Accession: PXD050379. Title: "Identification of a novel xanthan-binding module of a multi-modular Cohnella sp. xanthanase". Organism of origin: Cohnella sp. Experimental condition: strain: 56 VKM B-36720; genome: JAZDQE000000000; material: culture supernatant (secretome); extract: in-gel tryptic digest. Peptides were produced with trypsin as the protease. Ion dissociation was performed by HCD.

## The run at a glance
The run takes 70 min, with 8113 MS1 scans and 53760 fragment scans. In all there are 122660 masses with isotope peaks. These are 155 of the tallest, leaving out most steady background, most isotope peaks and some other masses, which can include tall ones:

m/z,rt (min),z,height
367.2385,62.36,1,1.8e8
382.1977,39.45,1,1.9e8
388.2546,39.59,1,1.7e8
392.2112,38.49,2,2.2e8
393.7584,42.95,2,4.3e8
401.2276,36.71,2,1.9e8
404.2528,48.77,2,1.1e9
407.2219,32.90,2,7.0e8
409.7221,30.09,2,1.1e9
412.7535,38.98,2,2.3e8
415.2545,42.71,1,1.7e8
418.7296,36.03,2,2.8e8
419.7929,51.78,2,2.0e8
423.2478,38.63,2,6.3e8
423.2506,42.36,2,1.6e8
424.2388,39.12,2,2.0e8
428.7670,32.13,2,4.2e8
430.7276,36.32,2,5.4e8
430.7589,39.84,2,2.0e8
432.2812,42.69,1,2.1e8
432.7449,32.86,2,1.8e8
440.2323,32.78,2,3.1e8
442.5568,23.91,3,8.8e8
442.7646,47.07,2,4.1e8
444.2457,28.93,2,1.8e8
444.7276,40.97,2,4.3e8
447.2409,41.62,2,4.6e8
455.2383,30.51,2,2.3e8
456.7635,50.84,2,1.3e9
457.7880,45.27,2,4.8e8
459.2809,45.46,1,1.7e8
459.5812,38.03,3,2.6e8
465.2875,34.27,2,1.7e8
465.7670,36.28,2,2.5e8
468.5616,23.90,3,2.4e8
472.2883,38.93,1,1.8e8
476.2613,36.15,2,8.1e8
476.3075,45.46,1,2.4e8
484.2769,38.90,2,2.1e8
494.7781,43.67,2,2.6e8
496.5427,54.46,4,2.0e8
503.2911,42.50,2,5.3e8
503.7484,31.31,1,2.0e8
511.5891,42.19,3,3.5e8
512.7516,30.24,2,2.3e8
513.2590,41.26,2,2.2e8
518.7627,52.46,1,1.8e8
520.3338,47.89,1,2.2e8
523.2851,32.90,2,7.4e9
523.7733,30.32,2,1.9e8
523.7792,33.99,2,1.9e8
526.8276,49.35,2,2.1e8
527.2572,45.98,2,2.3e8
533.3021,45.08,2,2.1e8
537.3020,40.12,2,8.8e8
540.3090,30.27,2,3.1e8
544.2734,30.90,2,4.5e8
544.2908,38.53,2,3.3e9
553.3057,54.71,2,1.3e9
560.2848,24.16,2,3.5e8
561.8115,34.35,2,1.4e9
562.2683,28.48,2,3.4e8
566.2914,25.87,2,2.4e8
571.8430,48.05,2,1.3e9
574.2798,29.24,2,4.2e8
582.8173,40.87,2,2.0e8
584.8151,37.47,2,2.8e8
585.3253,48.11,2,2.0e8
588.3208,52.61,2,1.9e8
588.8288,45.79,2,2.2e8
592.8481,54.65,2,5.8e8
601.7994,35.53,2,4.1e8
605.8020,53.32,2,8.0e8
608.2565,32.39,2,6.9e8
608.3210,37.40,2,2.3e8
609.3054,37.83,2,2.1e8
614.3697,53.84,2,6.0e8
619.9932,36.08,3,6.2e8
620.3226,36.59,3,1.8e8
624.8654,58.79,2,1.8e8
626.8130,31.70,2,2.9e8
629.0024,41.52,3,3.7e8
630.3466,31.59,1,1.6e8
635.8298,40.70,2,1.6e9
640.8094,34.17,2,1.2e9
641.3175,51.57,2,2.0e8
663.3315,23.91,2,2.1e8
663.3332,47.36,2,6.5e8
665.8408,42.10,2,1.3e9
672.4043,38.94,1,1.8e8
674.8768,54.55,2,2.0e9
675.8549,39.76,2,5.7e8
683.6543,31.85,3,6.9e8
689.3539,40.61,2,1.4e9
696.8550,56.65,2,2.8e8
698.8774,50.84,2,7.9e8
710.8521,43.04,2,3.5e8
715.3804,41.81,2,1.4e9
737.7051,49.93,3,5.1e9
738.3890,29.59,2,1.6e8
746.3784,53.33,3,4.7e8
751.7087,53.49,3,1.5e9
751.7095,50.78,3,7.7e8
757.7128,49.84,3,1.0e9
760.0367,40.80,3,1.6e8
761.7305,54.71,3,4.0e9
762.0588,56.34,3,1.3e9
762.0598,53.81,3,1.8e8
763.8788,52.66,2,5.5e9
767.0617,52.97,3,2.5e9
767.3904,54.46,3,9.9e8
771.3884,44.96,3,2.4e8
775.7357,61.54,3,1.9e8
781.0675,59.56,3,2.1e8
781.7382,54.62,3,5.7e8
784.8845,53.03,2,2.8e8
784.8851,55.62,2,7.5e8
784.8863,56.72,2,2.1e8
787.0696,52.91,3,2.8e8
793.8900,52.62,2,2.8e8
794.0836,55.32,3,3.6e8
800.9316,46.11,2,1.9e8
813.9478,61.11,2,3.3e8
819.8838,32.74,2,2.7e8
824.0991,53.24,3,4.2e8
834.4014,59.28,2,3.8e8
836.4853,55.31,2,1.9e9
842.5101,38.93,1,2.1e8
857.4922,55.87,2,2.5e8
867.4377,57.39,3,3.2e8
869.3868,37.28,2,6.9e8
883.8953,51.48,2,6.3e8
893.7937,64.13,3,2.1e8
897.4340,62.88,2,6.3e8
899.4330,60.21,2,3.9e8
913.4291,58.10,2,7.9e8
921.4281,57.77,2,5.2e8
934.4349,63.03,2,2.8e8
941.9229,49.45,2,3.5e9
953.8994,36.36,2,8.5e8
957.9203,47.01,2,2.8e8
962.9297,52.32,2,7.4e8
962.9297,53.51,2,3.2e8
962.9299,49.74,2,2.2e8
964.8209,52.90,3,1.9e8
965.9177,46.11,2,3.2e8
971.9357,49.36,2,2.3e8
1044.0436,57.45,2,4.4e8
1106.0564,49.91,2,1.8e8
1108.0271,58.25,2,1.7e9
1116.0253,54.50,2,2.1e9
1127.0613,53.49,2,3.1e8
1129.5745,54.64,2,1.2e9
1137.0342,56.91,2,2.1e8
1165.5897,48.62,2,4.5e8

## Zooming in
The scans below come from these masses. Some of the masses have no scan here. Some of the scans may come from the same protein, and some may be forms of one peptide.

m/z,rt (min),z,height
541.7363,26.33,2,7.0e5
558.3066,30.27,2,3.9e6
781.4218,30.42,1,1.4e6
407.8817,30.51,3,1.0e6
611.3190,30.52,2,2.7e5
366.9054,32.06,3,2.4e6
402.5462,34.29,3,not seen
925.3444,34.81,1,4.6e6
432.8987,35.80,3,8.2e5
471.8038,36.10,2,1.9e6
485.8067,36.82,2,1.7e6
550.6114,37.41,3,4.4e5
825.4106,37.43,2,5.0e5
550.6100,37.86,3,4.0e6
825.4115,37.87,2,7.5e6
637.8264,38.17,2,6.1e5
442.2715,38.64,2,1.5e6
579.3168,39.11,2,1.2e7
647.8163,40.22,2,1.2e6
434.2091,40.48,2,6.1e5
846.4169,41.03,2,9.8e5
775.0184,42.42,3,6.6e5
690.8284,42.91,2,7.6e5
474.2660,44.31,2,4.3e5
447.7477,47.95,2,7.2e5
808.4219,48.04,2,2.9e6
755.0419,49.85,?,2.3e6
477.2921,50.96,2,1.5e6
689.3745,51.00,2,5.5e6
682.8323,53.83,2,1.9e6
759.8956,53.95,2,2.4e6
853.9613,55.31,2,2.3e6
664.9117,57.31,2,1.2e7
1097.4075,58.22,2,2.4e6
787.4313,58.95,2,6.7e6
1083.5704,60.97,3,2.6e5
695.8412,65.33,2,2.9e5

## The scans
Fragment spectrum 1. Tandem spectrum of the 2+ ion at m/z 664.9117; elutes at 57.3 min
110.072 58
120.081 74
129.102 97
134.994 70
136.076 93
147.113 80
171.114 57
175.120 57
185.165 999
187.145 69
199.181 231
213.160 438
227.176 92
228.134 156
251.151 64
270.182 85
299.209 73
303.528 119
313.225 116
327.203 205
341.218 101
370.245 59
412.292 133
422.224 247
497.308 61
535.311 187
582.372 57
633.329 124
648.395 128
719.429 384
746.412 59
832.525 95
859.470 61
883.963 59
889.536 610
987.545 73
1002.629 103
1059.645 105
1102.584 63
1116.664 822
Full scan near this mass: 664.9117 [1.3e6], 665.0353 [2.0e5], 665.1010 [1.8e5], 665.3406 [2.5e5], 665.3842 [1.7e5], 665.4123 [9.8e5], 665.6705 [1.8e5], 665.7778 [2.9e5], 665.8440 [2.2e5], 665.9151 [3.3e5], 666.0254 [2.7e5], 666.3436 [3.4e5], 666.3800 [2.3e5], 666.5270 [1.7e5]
Top hit: VLGGLGIAIISTSK
Confidence: 0.99
Annotation: 129.102: y1-H2O | 147.113: y1 | 171.114: int. LG | 185.165: a2 | 199.181: int. II-CO | 213.160: b2 | 227.176: int. II | 228.134: int. LGG | 270.182: b3 | 299.209: a4 | 327.203: b4 | 341.218: int. LGGL | 422.224: y4 | 497.308: b6 | 535.311: y5 | 648.395: y6 | 719.429: y7 | 832.525: y8 | 889.536: y9 | 1002.629: y10 | 1059.645: y11 | 1116.664: y12

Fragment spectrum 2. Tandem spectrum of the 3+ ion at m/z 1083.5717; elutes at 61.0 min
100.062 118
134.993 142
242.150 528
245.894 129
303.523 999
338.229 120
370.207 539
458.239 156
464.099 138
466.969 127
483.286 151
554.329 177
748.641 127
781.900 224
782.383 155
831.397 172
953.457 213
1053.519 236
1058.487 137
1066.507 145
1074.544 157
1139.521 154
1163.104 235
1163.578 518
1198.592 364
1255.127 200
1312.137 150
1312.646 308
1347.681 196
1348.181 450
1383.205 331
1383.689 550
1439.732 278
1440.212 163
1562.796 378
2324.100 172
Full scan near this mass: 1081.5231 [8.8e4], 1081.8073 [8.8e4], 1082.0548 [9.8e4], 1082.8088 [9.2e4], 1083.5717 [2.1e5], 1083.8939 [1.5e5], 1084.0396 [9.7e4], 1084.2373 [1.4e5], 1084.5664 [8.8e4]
Top hit: IQQLAANLAGYSVN(+0.98)VQPGEHVLIEMIGPER with an M+1 precursor
Confidence: 0.75
Not ruled out: IQQLAANLAGYSVNVQ(+0.98)PGEHVLIEMIGPER with an M+1 precursor, 0.15
Annotation for the leading candidate: 242.150: b2 | 370.207: b3 | 458.239: y4 | 483.286: b4 | 554.329: b5 | 831.397: y7 | 1163.104: y21++ | 1198.592: y22++ | 1255.127: y23++ | 1312.137: y24++ | 1312.646: y24++ isotope | 1347.681: y25++ | 1348.181: y25++ isotope | 1383.205: y26++ | 1439.732: y27++

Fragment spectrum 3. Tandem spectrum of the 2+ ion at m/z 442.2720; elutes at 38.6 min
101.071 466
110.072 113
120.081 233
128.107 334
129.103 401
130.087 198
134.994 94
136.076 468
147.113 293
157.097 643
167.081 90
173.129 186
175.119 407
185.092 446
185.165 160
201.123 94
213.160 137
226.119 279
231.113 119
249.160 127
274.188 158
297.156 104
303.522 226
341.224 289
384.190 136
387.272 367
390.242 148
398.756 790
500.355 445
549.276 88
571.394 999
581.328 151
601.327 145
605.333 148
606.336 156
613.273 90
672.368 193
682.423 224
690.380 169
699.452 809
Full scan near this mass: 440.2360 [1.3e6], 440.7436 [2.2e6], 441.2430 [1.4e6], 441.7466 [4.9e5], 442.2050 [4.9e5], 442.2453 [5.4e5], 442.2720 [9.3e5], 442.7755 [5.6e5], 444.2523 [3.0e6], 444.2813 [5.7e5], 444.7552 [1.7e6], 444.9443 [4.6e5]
Top hit: SPQAILVR
Confidence: 0.99
Annotation: 101.071: imm(Q) | 157.097: a2 | 167.081: b2-H2O | 175.119: y1 | 185.092: b2 | 185.165: int. LV-CO | 213.160: int. LV | 226.119: int. PQ | 274.188: y2 | 297.156: int. PQA | 384.190: b4 | 387.272: y3 | 390.242: y7-NH3++ | 398.756: y7++ | 500.355: y4 | 571.394: y5 | 682.423: y6-NH3 | 699.452: y6

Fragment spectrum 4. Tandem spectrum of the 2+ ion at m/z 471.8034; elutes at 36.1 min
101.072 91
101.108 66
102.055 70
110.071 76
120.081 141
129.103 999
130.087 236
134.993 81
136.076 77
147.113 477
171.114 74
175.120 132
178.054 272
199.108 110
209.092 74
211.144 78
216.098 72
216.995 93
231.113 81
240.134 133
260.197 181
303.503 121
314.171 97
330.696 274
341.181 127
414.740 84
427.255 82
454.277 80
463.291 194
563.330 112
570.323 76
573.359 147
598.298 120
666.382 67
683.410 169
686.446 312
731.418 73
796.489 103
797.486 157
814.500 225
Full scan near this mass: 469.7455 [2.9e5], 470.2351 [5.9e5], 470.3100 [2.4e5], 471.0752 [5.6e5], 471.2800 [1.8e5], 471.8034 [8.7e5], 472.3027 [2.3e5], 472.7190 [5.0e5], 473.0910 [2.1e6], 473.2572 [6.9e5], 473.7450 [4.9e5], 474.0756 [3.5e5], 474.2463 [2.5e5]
Top hit: KQIAEILK
Confidence: 0.99
Annotation: 101.072: imm(Q) | 101.108: a1 | 102.055: imm(E) | 129.103: y1-H2O | 130.087: y1-NH3 | 147.113: y1 | 240.134: b2-NH3 | 260.197: y2 | 314.171: int. IAE | 427.255: int. IAEI | 463.291: precursor-NH3++ | 570.323: b5 | 573.359: y5 | 666.382: b6-NH3 | 683.410: b6 | 686.446: y6 | 796.489: b7 | 797.486: y7-NH3 | 814.500: y7

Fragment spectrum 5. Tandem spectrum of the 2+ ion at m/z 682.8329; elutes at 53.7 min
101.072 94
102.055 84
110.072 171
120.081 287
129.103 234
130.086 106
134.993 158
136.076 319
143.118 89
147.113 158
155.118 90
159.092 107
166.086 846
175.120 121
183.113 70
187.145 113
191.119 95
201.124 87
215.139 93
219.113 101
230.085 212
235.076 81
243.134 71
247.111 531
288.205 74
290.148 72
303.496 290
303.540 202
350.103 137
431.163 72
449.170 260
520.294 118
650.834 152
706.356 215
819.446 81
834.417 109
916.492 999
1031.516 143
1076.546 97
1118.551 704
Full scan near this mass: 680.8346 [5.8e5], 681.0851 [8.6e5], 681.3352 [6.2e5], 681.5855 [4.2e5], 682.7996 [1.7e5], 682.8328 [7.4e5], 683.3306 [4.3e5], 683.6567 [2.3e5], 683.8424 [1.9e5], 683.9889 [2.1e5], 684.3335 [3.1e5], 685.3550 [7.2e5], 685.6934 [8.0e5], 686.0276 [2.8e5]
Top hit: VM(+15.99)SDPIADMLTR
Confidence: 0.99
Annotation: 175.120: y1 | 183.113: b2-CH4SO | 187.145: int. LT-CO | 215.139: int. LT | 235.076: int. M(+15.99)S | 247.111: b2 | 350.103: int. M(+15.99)SD | 431.163: b4-H2O | 449.170: b4 | 520.294: y4 | 650.834: precursor-CH4SO++ | 706.356: y6 | 819.446: y7 | 916.492: y8 | 1031.516: y9 | 1118.551: y10

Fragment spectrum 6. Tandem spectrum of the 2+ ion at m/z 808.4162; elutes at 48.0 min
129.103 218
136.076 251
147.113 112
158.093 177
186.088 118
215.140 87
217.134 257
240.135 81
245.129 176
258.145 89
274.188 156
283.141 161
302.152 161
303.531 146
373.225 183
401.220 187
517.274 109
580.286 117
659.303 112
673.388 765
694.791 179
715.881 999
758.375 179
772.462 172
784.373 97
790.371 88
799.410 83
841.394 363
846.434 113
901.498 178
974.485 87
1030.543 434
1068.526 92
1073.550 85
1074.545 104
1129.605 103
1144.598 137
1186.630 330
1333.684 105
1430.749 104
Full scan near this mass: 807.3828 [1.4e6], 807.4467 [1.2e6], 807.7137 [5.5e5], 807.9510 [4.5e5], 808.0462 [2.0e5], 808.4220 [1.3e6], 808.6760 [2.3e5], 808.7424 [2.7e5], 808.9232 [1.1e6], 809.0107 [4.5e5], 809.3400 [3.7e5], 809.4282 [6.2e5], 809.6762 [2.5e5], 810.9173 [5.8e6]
Top hit: NAPFGVEEVPSTIQK
Confidence: 0.90
Annotation: 129.103: y1-H2O | 147.113: y1 | 158.093: a2 | 186.088: b2 | 215.140: int. TI | 217.134: int. PF-CO | 245.129: int. PF | 258.145: y2-NH3 | 283.141: b3 | 302.152: int. PFG | 401.220: int. PFGV | 659.303: int. PFGVEE | 673.388: y6 | 715.881: y13++ | 772.462: y7 | 799.410: precursor-H2O++ | 901.498: y8 | 1030.543: y9 | 1129.605: y10 | 1186.630: y11 | 1333.684: y12 | 1430.749: y13

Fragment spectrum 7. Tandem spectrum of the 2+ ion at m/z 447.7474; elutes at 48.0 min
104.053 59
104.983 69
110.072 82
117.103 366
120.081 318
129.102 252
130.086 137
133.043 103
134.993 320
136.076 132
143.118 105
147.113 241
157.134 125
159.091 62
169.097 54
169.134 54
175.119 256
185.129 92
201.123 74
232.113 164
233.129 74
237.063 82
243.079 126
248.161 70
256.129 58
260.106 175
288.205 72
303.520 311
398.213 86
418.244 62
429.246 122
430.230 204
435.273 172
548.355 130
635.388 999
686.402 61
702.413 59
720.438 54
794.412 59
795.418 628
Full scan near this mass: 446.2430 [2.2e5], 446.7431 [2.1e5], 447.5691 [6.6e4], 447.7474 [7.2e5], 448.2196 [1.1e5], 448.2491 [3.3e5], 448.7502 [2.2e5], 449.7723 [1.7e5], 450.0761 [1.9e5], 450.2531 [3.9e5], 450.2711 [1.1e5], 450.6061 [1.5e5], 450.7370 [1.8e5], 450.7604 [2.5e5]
Top hit: VC(+57.02)SLFLR
Confidence: 0.99
Annotation: 120.081: imm(F) | 133.043: imm(C(cam)) | 175.119: y1 | 201.123: int. SL | 232.113: a2 | 260.106: b2 | 288.205: y2 | 398.213: y6++ | 418.244: y3-NH3 | 435.273: y3 | 548.355: y4 | 635.388: y5 | 795.418: y6

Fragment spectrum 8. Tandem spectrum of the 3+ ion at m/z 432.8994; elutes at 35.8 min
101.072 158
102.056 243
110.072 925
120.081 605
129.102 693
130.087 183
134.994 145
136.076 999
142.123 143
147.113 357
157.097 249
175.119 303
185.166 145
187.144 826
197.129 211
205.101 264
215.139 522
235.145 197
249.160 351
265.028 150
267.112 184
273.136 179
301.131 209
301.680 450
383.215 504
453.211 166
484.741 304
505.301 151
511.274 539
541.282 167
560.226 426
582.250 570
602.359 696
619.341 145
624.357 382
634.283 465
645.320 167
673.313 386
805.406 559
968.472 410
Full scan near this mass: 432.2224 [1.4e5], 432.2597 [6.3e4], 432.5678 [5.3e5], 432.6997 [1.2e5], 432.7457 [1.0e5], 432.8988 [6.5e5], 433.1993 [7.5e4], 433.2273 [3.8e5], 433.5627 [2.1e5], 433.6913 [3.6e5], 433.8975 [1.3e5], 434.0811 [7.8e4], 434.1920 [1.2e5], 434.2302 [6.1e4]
Top hit: HESVELPASTVK
Confidence: 0.99
Annotation: 102.056: imm(E) | 110.072: imm(H) | 129.102: y1-H2O | 130.087: y1-NH3 | 147.113: y1 | 267.112: b2 | 301.680: y6++ | 453.211: b4 | 505.301: y5 | 582.250: b5 | 602.359: y6
Probable co-eluting peptide: HYMAGILQHAR, 3+, precursor 432.89. Ions: 175.119: y1 | 301.131: b2 | 383.215: y3 | 511.274: y4 | 624.357: y5 | 673.313: b6

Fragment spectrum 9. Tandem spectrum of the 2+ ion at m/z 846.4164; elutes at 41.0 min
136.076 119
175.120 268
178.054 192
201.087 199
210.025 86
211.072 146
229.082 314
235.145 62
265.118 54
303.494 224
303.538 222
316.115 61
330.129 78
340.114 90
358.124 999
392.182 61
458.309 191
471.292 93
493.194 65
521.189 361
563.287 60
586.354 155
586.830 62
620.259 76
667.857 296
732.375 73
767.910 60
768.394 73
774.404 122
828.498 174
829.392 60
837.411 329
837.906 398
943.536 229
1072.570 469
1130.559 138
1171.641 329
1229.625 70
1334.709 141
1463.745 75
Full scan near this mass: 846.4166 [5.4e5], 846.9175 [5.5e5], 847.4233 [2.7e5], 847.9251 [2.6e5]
Top hit: (+42.01)-DAEYVEDNKQGLIR
Confidence: 0.80
Not ruled out: another sequence or form, 0.20
Annotation: 136.076: imm(Y) | 175.120: y1 | 201.087: a2 | 211.072: b2-H2O | 229.082: b2 | 330.129: a3 | 340.114: b3-H2O | 358.124: b3 | 392.182: int. EYV | 458.309: y4 | 493.194: a4 | 521.189: b4 | 620.259: b5 | 667.857: y11++ | 732.375: y12++ | 767.910: y13++ | 828.498: y7 | 837.411: precursor-H2O++ | 837.906: precursor-NH3++ | 943.536: y8 | 1072.570: y9 | 1171.641: y10 | 1334.709: y11 | 1463.745: y12

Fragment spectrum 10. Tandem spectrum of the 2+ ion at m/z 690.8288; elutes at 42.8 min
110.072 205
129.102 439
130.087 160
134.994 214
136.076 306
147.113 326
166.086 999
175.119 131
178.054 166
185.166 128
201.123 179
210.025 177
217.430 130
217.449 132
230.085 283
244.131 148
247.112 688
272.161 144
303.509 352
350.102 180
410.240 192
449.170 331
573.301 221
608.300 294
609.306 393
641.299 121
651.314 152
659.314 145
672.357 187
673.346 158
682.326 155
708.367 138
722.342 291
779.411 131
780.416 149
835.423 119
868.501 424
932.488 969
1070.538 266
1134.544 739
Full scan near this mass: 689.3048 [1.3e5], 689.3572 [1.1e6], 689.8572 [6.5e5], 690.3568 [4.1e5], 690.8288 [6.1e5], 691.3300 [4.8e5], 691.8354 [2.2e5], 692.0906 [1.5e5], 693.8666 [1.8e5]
Compared with scan 5, the neutral mass is about 15.99 Da heavier. Shared peaks include scan 5's b2, b4 and y1. Moved by the same mass: scan 5's y6 to 722.342, y7 to 835.423, y8 to 932.488, y10 to 1134.544.
Top hit: VM(+15.99)SDPIADM(+15.99)LTR
Confidence: 0.99
Annotation: 175.119: y1 | 247.112: b2 | 350.102: int. M(+15.99)SD | 449.170: b4 | 641.299: y11++ | 651.314: y5 | 659.314: b6 | 682.326: precursor-NH3++ | 722.342: y6 | 835.423: y7 | 932.488: y8 | 1134.544: y10

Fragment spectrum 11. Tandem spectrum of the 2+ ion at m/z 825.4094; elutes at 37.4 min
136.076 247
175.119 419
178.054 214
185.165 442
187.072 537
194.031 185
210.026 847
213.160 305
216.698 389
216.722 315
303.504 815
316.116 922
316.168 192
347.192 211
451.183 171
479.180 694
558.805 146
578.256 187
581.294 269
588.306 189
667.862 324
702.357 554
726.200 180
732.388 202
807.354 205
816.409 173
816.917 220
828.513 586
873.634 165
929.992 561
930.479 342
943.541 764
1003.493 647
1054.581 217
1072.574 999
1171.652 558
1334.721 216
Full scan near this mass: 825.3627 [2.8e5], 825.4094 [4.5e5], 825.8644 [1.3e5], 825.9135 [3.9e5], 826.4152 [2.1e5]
Top hit: DAEYVEDNKQGLIR
Confidence: 0.99
Annotation: 136.076: imm(Y) | 175.119: y1 | 187.072: b2 | 316.116: b3 | 451.183: a4 | 479.180: b4 | 578.256: b5 | 667.862: y11++ | 732.388: y12++ | 816.409: precursor-H2O++ | 816.917: precursor-NH3++ | 828.513: y7 | 943.541: y8 | 1054.581: y9-H2O | 1072.574: y9 | 1171.652: y10 | 1334.721: y11

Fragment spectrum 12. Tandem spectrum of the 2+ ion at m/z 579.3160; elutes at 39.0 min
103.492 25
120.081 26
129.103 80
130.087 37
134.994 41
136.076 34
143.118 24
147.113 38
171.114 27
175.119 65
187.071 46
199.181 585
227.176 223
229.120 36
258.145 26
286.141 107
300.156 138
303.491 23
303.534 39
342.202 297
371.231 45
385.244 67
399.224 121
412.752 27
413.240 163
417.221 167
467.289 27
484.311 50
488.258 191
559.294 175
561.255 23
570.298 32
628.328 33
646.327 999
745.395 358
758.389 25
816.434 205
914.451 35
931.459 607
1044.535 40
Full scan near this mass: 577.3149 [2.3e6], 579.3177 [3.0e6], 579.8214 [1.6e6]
Top hit: LLDAVSAAGANR
Confidence: 0.99
Annotation: 143.118: int. AV-CO | 171.114: int. AV | 175.119: y1 | 187.071: int. DA | 199.181: a2 | 227.176: b2 | 229.120: int. LD | 258.145: int. AVS | 286.141: int. DAV | 300.156: int. LDA | 342.202: b3 | 385.244: a4 | 399.224: int. LDAV | 413.240: b4 | 417.221: y4 | 488.258: y5 | 559.294: y6 | 646.327: y7 | 745.395: y8 | 816.434: y9 | 931.459: y10 | 1044.535: y11

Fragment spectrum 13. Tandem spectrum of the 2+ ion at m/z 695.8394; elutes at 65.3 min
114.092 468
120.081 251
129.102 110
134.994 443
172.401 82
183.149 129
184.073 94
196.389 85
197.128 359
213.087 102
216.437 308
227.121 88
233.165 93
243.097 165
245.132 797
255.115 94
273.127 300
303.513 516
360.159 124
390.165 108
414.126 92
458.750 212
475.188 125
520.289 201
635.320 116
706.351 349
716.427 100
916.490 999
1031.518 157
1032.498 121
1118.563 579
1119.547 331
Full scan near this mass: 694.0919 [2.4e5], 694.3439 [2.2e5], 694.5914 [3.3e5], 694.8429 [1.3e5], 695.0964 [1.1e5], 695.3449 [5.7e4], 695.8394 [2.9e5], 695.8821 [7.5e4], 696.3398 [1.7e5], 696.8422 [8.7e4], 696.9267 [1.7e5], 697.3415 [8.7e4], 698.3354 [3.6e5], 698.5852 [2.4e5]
Compared with scan 5, this peptide measures about 26.01 Da heavier. Shared peaks include scan 5's y4, y6, y8, y9 and y10. Shifted by that mass: that scan's b2 to 273.127, b4 to 475.188.
Top hit: (+42.01)-VMSDPIADMLTR
Confidence: 0.99
Annotation: 114.092: a1 | 213.087: int. DP | 245.132: a2 | 255.115: b2-H2O | 273.127: b2 | 360.159: b3 | 458.750: y8++ | 475.188: b4 | 520.289: y4 | 635.320: y5 | 706.351: y6 | 916.490: y8 | 1031.518: y9 | 1118.563: y10

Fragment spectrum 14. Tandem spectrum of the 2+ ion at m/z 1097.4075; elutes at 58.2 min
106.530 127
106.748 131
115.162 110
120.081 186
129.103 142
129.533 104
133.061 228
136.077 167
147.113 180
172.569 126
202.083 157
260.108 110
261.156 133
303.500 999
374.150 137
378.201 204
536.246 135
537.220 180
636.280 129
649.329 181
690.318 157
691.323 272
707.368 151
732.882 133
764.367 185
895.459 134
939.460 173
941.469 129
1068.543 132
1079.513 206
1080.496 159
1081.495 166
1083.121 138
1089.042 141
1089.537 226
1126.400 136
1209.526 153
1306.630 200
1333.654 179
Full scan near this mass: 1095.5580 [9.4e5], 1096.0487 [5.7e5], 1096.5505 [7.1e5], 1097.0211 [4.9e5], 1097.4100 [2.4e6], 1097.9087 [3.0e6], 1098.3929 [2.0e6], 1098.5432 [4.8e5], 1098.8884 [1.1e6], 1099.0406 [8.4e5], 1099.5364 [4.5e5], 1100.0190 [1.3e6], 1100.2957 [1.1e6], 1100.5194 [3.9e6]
Top hit: no reliable match

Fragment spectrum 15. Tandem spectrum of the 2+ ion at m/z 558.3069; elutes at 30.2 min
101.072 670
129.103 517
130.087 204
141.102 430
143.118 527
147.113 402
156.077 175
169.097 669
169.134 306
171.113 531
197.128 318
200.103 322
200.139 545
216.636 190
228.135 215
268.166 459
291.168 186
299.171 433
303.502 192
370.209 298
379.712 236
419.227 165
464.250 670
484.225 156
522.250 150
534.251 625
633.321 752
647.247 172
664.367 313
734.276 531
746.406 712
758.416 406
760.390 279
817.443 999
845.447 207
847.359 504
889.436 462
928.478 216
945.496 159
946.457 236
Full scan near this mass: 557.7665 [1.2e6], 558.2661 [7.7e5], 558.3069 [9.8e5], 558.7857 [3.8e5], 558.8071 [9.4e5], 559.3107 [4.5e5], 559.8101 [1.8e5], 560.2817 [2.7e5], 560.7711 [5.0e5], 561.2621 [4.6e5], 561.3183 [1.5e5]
Top hit: VAQALVDQSGK
Confidence: 0.99
Annotation: 101.072: imm(Q) | 129.103: y1-H2O | 130.087: y1-NH3 | 143.118: a2 | 147.113: y1 | 171.113: b2 | 200.103: int. AQ | 291.168: y3 | 299.171: b3 | 370.209: b4 | 419.227: y4 | 464.250: y9-H2O++ | 534.251: y5 | 633.321: y6 | 746.406: y7 | 817.443: y8 | 928.478: y9-NH3 | 945.496: y9

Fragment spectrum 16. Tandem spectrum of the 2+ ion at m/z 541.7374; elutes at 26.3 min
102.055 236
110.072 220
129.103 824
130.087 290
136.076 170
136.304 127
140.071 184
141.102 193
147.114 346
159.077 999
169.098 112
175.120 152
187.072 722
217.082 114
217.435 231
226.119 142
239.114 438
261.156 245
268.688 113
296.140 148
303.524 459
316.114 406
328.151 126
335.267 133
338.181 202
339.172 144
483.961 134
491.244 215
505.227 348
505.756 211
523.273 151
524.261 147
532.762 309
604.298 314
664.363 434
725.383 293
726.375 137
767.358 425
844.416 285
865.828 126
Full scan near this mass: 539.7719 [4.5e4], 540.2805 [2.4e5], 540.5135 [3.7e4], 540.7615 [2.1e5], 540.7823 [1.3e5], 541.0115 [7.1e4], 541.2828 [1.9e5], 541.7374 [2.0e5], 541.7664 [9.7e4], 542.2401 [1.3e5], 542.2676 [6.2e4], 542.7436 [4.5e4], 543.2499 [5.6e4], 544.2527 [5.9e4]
Compared with scan 11, this peptide measures about 567.34 Da lighter. Shared peaks include scan 11's b2 and b3. Shifted by that mass: that scan's y9 to 505.227 (y4 here), y10 to 604.298 (y5 here).
Top hit: DAEYVEDNK
Confidence: 0.95
Annotation: 102.055: imm(E) | 129.103: y1-H2O | 130.087: y1-NH3 | 136.076: imm(Y) | 147.114: y1 | 159.077: a2 | 187.072: b2 | 261.156: y2 | 316.114: b3 | 505.227: y4 | 604.298: y5 | 767.358: y6

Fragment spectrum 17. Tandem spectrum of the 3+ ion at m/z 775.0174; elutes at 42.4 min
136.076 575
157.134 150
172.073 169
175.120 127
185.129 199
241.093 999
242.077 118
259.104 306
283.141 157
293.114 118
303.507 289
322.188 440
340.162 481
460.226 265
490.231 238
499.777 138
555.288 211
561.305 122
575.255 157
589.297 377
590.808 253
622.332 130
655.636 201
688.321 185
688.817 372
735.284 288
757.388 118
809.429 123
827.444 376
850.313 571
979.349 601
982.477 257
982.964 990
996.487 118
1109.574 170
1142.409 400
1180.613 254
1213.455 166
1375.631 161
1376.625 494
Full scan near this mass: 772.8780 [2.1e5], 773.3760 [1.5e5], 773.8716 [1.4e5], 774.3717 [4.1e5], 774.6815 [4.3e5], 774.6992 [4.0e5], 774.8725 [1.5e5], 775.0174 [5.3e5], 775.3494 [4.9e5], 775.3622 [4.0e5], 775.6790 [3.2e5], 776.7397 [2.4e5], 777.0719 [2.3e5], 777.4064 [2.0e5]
Top hit: IAGSLHFTPGQAYEDC(+57.02)DNGNR with an M+1 precursor
Confidence: 0.99
Annotation: 136.076: imm(Y) | 157.134: a2 | 172.073: int. NG | 175.120: y1 | 185.129: b2 | 283.141: int. PGQ | 293.114: int. YE | 460.226: y4 | 555.288: b11++ | 561.305: b6-H2O | 575.255: y5 | 590.808: b12++ | 735.284: y6 | 809.429: b8-H2O | 827.444: b8 | 850.313: y7 | 979.349: y8 | 1109.574: b11 | 1142.409: y9 | 1180.613: b12 | 1213.455: y10

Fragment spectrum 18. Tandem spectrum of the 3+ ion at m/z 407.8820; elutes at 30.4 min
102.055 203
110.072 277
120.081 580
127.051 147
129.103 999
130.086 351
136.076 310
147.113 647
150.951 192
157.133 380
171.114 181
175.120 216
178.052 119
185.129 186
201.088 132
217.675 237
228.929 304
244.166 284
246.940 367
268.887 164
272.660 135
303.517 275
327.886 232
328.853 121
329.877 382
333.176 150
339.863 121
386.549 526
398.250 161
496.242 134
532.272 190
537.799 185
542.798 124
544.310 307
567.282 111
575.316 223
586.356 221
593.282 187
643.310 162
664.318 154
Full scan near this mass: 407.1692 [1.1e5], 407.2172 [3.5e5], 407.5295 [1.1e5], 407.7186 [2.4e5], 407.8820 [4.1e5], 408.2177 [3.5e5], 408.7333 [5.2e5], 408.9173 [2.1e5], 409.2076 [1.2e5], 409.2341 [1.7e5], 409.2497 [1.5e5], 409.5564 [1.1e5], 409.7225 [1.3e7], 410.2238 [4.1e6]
Top hit: M(+15.99)GPTFKPNVSK
Confidence: 0.90
Annotation: 120.081: imm(F) | 129.103: y1-H2O | 130.086: y1-NH3 | 147.113: y1 | 272.660: y5++ | 339.863: y9+++ | 386.549: precursor-CH4SO+++ | 537.799: y10++ | 544.310: y5

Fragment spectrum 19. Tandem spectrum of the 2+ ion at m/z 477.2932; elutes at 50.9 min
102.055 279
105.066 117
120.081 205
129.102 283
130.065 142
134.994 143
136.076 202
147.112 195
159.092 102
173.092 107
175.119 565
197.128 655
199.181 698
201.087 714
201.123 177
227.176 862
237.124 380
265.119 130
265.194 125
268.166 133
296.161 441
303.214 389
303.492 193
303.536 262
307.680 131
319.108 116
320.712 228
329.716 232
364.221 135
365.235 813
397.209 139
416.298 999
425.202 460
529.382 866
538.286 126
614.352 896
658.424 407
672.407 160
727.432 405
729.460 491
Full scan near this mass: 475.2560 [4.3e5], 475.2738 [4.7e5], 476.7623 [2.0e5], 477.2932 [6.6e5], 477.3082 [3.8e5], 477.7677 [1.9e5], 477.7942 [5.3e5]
Top hit: (-17.03)-QIAEILKR
Confidence: 0.98
Annotation: 102.055: imm(E) | 173.092: int. AE-CO | 175.119: y1 | 197.128: a2 | 199.181: int. IL-CO | 201.087: int. AE | 227.176: int. IL | 265.194: y4++ | 268.166: a3 | 296.161: b3 | 303.214: y2 | 320.712: y5-H2O++ | 329.716: y5++ | 365.235: y6++ | 397.209: a4 | 416.298: y3 | 425.202: b4 | 529.382: y4 | 538.286: b5 | 658.424: y5 | 729.460: y6

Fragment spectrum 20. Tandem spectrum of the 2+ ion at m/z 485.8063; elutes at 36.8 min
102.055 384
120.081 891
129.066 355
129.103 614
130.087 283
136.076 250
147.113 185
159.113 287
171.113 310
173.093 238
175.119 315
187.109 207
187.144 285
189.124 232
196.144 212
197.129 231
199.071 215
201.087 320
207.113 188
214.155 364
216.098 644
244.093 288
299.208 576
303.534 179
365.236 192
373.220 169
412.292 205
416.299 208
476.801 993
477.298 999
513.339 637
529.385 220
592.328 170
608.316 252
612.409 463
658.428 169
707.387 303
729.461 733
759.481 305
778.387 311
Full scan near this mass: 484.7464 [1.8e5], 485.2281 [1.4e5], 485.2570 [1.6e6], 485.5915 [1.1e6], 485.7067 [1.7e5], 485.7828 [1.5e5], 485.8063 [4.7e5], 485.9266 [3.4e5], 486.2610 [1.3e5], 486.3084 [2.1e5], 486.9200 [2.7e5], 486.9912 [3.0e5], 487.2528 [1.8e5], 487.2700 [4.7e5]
Compared with scan 19, the neutral mass is about 17.03 Da heavier. Recurring here: scan 19's y1, y3, y4, y5, y6 and y6++.
Top hit: QIAEILKR
Confidence: 0.98
Annotation: 102.055: imm(E) | 175.119: y1 | 214.155: a2 | 365.236: y6++ | 416.299: y3 | 476.801: precursor-H2O++ | 477.298: precursor-NH3++ | 529.385: y4 | 658.428: y5 | 729.461: y6

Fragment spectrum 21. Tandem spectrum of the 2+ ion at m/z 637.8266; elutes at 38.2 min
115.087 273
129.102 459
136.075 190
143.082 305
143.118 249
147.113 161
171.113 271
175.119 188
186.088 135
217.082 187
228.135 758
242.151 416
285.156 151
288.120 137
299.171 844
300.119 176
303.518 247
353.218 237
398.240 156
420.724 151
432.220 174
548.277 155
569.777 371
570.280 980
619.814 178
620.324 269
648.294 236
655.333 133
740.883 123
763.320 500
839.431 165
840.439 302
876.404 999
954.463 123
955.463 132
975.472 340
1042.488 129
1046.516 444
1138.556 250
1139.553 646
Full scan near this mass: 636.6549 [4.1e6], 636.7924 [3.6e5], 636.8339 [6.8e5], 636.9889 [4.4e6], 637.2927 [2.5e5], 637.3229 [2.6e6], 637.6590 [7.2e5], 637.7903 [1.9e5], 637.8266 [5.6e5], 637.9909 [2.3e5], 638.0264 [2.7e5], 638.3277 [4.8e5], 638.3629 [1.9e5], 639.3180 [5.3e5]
Top hit: INALLDSDEGAR with an M+1 precursor
Confidence: 0.65
Not ruled out: another sequence or form, 0.35
Annotation: 175.119: y1 | 228.135: b2 | 299.171: b3 | 432.220: y4 | 975.472: y9 | 1046.516: y10

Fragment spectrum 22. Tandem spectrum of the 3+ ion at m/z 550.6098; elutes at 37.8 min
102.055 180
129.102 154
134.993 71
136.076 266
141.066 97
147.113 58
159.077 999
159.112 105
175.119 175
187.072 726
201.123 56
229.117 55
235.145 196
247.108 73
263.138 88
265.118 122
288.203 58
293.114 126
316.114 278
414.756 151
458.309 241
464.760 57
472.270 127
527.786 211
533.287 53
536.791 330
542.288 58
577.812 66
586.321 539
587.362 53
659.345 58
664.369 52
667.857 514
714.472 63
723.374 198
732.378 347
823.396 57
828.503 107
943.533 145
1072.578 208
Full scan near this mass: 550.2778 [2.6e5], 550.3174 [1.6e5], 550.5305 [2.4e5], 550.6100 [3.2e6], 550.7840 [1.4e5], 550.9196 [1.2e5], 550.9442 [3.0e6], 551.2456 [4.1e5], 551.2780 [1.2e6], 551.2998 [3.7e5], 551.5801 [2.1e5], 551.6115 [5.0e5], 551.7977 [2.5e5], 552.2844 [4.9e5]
Same neutral mass as scan 11, in a different charge state and at about the same time. The peaks in common include scan 11's b2, b3, y1, y7, y8, y9, y11++ and y12++.
Top hit: DAEYVEDNKQGLIR
Confidence: 0.99
Annotation: 102.055: imm(E) | 136.076: imm(Y) | 159.077: a2 | 175.119: y1 | 187.072: b2 | 201.123: int. VE-CO | 229.117: int. VE | 235.145: int. YV-CO | 263.138: int. YV | 265.118: int. EY-CO | 288.203: y2 | 293.114: int. EY | 316.114: b3 | 414.756: y7++ | 458.309: y4 | 472.270: y8++ | 527.786: y9-H2O++ | 536.791: y9++ | 577.812: y10-NH3++ | 586.321: y10++ | 659.345: y11-NH3++ | 667.857: y11++ | 723.374: y12-H2O++ | 732.378: y12++ | 828.503: y7 | 943.533: y8 | 1072.578: y9

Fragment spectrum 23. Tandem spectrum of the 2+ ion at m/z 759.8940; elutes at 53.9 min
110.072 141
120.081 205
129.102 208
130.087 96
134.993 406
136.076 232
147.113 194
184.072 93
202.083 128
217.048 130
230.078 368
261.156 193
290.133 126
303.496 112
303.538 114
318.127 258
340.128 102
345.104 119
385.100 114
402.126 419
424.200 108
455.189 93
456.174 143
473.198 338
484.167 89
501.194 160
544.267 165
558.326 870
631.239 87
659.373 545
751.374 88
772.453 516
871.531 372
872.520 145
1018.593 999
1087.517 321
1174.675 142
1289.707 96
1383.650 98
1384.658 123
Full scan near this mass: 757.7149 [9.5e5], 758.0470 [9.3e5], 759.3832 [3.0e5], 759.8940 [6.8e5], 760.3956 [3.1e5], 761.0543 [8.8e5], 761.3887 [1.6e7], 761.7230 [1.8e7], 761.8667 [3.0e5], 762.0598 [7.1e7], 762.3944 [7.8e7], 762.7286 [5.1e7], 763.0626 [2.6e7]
Top hit: NDDGVFVLTPSLNK
Confidence: 0.99
Annotation: 120.081: imm(F) | 129.102: y1-H2O | 130.087: y1-NH3 | 147.113: y1 | 202.083: a2 | 230.078: b2 | 261.156: y2 | 345.104: b3 | 385.100: b4-NH3 | 402.126: b4 | 473.198: a5 | 484.167: b5-NH3 | 501.194: b5 | 558.326: y5 | 631.239: b6-NH3 | 659.373: y6 | 751.374: precursor-NH3++ | 772.453: y7 | 871.531: y8 | 1018.593: y9 | 1174.675: y11 | 1289.707: y12

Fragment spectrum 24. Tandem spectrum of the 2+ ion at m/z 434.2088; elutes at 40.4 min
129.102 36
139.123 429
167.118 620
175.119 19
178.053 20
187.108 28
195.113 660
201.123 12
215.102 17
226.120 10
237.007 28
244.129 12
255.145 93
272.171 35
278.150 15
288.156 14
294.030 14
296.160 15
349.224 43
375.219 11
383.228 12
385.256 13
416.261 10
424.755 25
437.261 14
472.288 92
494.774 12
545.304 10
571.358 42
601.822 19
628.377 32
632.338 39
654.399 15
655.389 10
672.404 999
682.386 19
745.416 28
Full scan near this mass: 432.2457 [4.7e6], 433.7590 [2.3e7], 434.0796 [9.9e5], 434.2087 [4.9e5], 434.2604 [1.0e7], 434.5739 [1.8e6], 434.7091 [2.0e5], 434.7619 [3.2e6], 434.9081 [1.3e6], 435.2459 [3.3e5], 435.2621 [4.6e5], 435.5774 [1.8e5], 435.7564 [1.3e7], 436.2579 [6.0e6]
Top hit: DTLFDEK
Confidence: 0.30
Not ruled out: another sequence or form, 0.70
Annotation: 129.102: y1-H2O

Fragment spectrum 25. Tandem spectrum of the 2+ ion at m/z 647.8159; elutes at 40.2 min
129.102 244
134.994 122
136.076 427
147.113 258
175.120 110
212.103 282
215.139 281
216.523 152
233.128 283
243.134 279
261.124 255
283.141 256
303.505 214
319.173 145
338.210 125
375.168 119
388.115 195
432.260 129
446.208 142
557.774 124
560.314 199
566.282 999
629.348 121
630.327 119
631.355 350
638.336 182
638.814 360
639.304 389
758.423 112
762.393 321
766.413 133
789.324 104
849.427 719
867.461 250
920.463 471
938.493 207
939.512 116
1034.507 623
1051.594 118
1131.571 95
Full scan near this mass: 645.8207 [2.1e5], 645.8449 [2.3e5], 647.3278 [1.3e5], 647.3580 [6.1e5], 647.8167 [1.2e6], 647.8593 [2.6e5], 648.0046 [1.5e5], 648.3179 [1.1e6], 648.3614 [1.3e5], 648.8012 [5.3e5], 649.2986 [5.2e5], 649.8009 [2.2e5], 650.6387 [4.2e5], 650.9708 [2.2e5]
Top hit: YPNASMAQLSGR
Confidence: 0.99
Annotation: 136.076: imm(Y) | 175.120: y1 | 212.103: int. PN | 233.128: a2 | 261.124: b2 | 283.141: int. PNA | 319.173: y3 | 375.168: b3 | 432.260: y4 | 446.208: b4 | 557.774: y11-NH3++ | 560.314: y5 | 566.282: y11++ | 631.355: y6 | 638.814: precursor-H2O++ | 639.304: precursor-NH3++ | 762.393: y7 | 849.427: y8 | 920.463: y9 | 1034.507: y10 | 1131.571: y11

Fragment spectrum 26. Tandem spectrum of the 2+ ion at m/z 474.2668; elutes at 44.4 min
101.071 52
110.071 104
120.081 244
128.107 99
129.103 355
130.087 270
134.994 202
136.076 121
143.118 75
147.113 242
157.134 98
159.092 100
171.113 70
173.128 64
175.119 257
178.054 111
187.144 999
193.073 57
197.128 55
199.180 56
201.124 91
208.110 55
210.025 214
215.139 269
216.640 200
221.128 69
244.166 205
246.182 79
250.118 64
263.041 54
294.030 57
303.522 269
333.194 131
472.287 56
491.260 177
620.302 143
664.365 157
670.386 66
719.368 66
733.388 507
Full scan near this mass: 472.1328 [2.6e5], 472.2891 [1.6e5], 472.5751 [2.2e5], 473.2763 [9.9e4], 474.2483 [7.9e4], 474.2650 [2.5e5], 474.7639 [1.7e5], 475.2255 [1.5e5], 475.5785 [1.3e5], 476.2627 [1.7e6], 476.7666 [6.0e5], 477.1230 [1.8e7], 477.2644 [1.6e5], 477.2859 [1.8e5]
Top hit: TIIESAWK
Confidence: 0.90
Annotation: 129.103: y1-H2O | 130.087: y1-NH3 | 147.113: y1 | 159.092: imm(W) | 187.144: a2 | 197.128: b2-H2O | 215.139: b2 | 333.194: y2 | 491.260: y4 | 620.302: y5 | 733.388: y6

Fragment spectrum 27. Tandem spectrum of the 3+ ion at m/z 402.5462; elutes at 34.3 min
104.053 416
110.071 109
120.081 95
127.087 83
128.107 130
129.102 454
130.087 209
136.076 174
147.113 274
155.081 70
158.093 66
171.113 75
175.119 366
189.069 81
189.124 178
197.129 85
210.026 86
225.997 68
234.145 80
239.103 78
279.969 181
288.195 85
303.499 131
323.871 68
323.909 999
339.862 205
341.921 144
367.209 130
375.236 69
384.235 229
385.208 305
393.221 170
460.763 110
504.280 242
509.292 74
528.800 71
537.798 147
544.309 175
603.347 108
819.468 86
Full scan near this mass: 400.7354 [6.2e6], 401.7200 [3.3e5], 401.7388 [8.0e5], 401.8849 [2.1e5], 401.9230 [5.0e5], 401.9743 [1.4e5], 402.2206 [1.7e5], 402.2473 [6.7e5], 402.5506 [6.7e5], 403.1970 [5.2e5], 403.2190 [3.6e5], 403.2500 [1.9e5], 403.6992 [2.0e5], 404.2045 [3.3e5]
Against scan 18, this peptide measures about 16.01 Da lighter. Recurring here: scan 18's y1, y5, y9+++ and y10++.
Top hit: MGPTFKPNVSK
Confidence: 0.90
Annotation: 104.053: imm(M) | 120.081: imm(F) | 129.102: y1-H2O | 130.087: y1-NH3 | 147.113: y1 | 189.069: b2 | 234.145: y2 | 339.862: y9+++ | 460.763: y8++ | 509.292: y9++ | 528.800: y10-H2O++ | 537.798: y10++ | 544.309: y5 | 819.468: y7

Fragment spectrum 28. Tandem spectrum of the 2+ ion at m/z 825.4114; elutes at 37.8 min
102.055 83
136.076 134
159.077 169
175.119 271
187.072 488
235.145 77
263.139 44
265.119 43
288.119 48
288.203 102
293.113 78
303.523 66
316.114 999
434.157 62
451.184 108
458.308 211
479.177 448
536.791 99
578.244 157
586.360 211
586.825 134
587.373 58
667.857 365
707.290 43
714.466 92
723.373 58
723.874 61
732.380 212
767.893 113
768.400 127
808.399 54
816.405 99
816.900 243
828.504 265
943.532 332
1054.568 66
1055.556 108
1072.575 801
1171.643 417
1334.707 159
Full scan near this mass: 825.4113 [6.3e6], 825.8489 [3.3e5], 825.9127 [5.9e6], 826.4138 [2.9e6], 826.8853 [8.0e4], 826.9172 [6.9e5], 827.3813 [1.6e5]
Same neutral mass as scan 22, in a different charge state and at about the same time. Shared peaks include that scan's y2, y4, y7, y8, y9, y9++, y11++ and y12++.
Top hit: DAEYVEDNKQGLIR
Confidence: 0.99
Annotation: 102.055: imm(E) | 136.076: imm(Y) | 159.077: a2 | 175.119: y1 | 187.072: b2 | 235.145: int. YV-CO | 263.139: int. YV | 265.119: int. EY-CO | 288.119: a3 | 288.203: y2 | 293.113: int. EY | 316.114: b3 | 451.184: a4 | 458.308: y4 | 479.177: b4 | 536.791: y9++ | 578.244: b5 | 667.857: y11++ | 707.290: b6 | 714.466: y6 | 723.373: y12-H2O++ | 723.874: y12-H2O++ isotope | 732.380: y12++ | 767.893: y13++ | 768.400: y13++ isotope | 816.405: precursor-H2O++ | 816.900: precursor-NH3++ | 828.504: y7 | 943.532: y8 | 1054.568: y9-H2O | 1055.556: y9-NH3 | 1072.575: y9 | 1171.643: y10 | 1334.707: y11

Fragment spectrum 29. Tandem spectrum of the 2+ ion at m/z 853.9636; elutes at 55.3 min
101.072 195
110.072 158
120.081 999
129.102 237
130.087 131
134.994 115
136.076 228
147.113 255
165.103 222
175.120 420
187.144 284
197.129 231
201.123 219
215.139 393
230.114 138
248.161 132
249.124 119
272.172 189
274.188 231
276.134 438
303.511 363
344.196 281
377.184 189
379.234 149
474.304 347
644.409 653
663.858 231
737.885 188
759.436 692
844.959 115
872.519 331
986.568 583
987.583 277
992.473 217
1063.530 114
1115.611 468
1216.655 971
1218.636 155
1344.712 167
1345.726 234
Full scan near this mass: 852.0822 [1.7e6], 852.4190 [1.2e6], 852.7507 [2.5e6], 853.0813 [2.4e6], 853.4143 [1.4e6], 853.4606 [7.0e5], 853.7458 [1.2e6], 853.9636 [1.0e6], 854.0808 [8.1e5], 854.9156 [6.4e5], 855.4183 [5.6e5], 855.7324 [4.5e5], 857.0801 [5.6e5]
Top hit: LTFQTENLDGLTVVR with an M+1 precursor
Confidence: 0.99
Annotation: 101.072: imm(Q) | 120.081: imm(F) | 175.120: y1 | 187.144: a2 | 197.129: b2-H2O | 201.123: int. TV | 215.139: b2 | 230.114: int. QT | 249.124: int. TF | 274.188: y2 | 276.134: int. FQ | 344.196: b3-H2O | 377.184: int. TFQ | 474.304: y4 | 644.409: y6 | 663.858: y12-H2O++ | 737.885: y13-NH3++ | 759.436: y7 | 872.519: y8 | 986.568: y9 | 1115.611: y10 | 1216.655: y11 | 1344.712: y12 | 1345.726: y12 isotope

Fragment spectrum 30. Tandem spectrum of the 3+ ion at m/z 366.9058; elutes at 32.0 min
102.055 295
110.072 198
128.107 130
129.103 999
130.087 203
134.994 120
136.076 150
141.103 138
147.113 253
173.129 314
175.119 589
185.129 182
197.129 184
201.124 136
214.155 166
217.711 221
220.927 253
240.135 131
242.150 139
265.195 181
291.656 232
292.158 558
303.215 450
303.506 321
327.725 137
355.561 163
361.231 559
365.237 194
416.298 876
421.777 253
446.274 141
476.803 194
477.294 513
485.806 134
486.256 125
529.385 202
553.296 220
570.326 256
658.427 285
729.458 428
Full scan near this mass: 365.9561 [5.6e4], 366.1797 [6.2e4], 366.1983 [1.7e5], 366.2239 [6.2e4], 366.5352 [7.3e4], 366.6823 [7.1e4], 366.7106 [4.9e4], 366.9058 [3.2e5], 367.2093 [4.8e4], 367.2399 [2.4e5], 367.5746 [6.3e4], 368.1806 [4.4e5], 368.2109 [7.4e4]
Against scan 20, the neutral mass is about 128.10 Da heavier. Recurring here: that scan's y1, y3, y4, y5, y6 and y6++.
Top hit: KQIAEILKR
Confidence: 0.99
Annotation: 102.055: imm(E) | 175.119: y1 | 185.129: int. IA | 214.155: int. QI-CO | 240.135: b2-NH3 | 242.150: int. QI | 265.195: y4++ | 303.215: y2 | 361.231: precursor-NH3+++ | 365.237: y6++ | 416.298: y3 | 421.777: y7++ | 476.803: y8-H2O++ | 477.294: y8-NH3++ | 485.806: y8++ | 529.385: y4 | 553.296: b5-NH3 | 570.326: b5 | 658.427: y5 | 729.458: y6

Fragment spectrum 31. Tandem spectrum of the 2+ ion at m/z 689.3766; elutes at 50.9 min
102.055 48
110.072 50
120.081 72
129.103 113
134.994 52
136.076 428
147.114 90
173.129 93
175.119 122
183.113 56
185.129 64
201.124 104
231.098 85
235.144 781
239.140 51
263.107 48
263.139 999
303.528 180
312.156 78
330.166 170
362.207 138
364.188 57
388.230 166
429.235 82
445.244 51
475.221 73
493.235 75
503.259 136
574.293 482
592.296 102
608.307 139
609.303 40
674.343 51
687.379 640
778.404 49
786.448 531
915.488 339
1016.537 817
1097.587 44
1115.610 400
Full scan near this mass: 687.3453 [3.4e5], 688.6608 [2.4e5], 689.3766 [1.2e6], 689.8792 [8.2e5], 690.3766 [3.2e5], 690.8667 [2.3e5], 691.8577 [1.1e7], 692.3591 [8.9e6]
Top hit: VYVTEVIADNVR
Confidence: 0.99
Annotation: 102.055: imm(E) | 136.076: imm(Y) | 173.129: int. VT-CO | 175.119: y1 | 183.113: int. VT-H2O | 185.129: int. IA | 201.124: int. VT | 231.098: int. TE | 235.144: a2 | 263.139: b2 | 312.156: int. VTE-H2O | 330.166: int. VTE | 362.207: b3 | 364.188: int. YVT | 388.230: y3 | 429.235: int. VTEV | 445.244: b4-H2O | 503.259: y4 | 574.293: y5 | 592.296: b5 | 687.379: y6 | 786.448: y7 | 915.488: y8 | 1016.537: y9 | 1097.587: y10-H2O | 1115.610: y10

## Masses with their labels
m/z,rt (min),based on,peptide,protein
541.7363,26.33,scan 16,DAEYVEDNK,rpsH
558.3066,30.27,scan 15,VAQALVDQSGK,Outer membrane lipoprotein carrier protein LolA (A0ABT6TL09)
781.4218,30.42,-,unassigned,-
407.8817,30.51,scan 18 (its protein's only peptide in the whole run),M(+15.99)GPTFKPNVSK,rpmH (rests on one peptide)
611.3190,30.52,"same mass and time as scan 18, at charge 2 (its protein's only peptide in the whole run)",M(+15.99)GPTFKPNVSK,rpmH (rests on one peptide)
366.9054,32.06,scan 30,KQIAEILKR,rpsH
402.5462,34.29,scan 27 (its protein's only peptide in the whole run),MGPTFKPNVSK,rpmH (rests on one peptide)
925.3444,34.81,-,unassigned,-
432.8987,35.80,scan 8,HESVELPASTVK,rpsH
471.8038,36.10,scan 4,KQIAEILK,rpsH
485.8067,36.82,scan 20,QIAEILKR,rpsH
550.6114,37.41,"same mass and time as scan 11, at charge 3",DAEYVEDNKQGLIR,rpsH
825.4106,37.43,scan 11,DAEYVEDNKQGLIR,rpsH
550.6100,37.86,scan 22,DAEYVEDNKQGLIR,rpsH
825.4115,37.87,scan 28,DAEYVEDNKQGLIR,rpsH
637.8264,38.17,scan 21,INALLDSDEGAR with an M+1 precursor (uncertain),"a variant or close relative of Aminopeptidase (A0ABT6TJN7), if the peptide is right"
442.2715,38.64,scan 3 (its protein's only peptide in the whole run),SPQAILVR,ytxJ (rests on one peptide)
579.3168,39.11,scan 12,LLDAVSAAGANR,SIMPL domain-containing protein (A0ABT6TPN0)
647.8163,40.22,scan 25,YPNASMAQLSGR,Aminopeptidase (A0ABT6TJN7)
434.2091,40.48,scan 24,DTLFDEK (only a guess),"Aminopeptidase (A0ABT6TJN7), if the peptide is right"
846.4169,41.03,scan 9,(+42.01)-DAEYVEDNKQGLIR (uncertain),"rpsH, if the peptide is right"
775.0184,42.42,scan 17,IAGSLHFTPGQAYEDC(+57.02)DNGNR with an M+1 precursor,Aminopeptidase (A0ABT6TJN7)
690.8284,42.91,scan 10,VM(+15.99)SDPIADM(+15.99)LTR,rpsH
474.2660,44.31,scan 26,TIIESAWK,Vitamin B12-dependent ribonucleotide reductase (A0ABT6TE60)
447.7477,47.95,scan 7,VC(+57.02)SLFLR,Vitamin B12-dependent ribonucleotide reductase (A0ABT6TE60)
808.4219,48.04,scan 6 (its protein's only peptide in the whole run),NAPFGVEEVPSTIQK,Anti-sigma factor antagonist (A0ABT6TLI0) (rests on one peptide)
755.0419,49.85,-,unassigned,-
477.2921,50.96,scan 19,(-17.03)-QIAEILKR,rpsH
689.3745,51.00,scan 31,VYVTEVIADNVR,ssb
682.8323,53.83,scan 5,VM(+15.99)SDPIADMLTR,rpsH
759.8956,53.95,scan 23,NDDGVFVLTPSLNK,Outer membrane lipoprotein carrier protein LolA (A0ABT6TL09)
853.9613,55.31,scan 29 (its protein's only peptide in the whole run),LTFQTENLDGLTVVR with an M+1 precursor,Anti-sigma factor antagonist (A0ABT6TLI0) (rests on one peptide)
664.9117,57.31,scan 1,VLGGLGIAIISTSK,rpsH
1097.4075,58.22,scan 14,unassigned,-
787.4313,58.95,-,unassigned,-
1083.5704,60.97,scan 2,IQQLAANLAGYSVN(+0.98)VQPGEHVLIEMIGPER with an M+1 precursor (uncertain),Aminopeptidase (A0ABT6TJN7)
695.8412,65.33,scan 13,(+42.01)-VMSDPIADMLTR,rpsH

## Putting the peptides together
- Scans 1, 4, 5, 8, 10, 11, 13, 16, 19, 20, 22, 28 and 30: 8 peptides of Small ribosomal subunit protein uS8 (rpsH, A0A3D9HUC9, Cohnella phaseoli). These scans cover residues 2-13, 22-42, 48-61 and 97-110 of its 132 residues. Scan 9 may belong here too.
- Scans 2, 17 and 25: 3 peptides of Aminopeptidase (KB449_15895, A0ABT6TJN7, Cohnella hashimotonis). These scans cover residues 6-35, 138-149 and 304-324 of its 371 residues. Scans 21 and 24 may belong here too.
- Scans 6 and 29: 2 peptides of Anti-sigma factor antagonist (KB449_21720, A0ABT6TLI0, Cohnella hashimotonis). These scans cover residues 6-20 and 77-91 of its 108 residues.
- Scans 7 and 26: 2 peptides of Vitamin B12-dependent ribonucleotide reductase (KB449_09115, A0ABT6TE60, Cohnella hashimotonis). These scans cover residues 323-330 and 763-769 of its 890 residues.
- Scans 15 and 23: 2 peptides of Outer membrane lipoprotein carrier protein LolA (KB449_20675, A0ABT6TL09, Cohnella hashimotonis). These scans cover residues 92-105 and 372-382 of its 382 residues.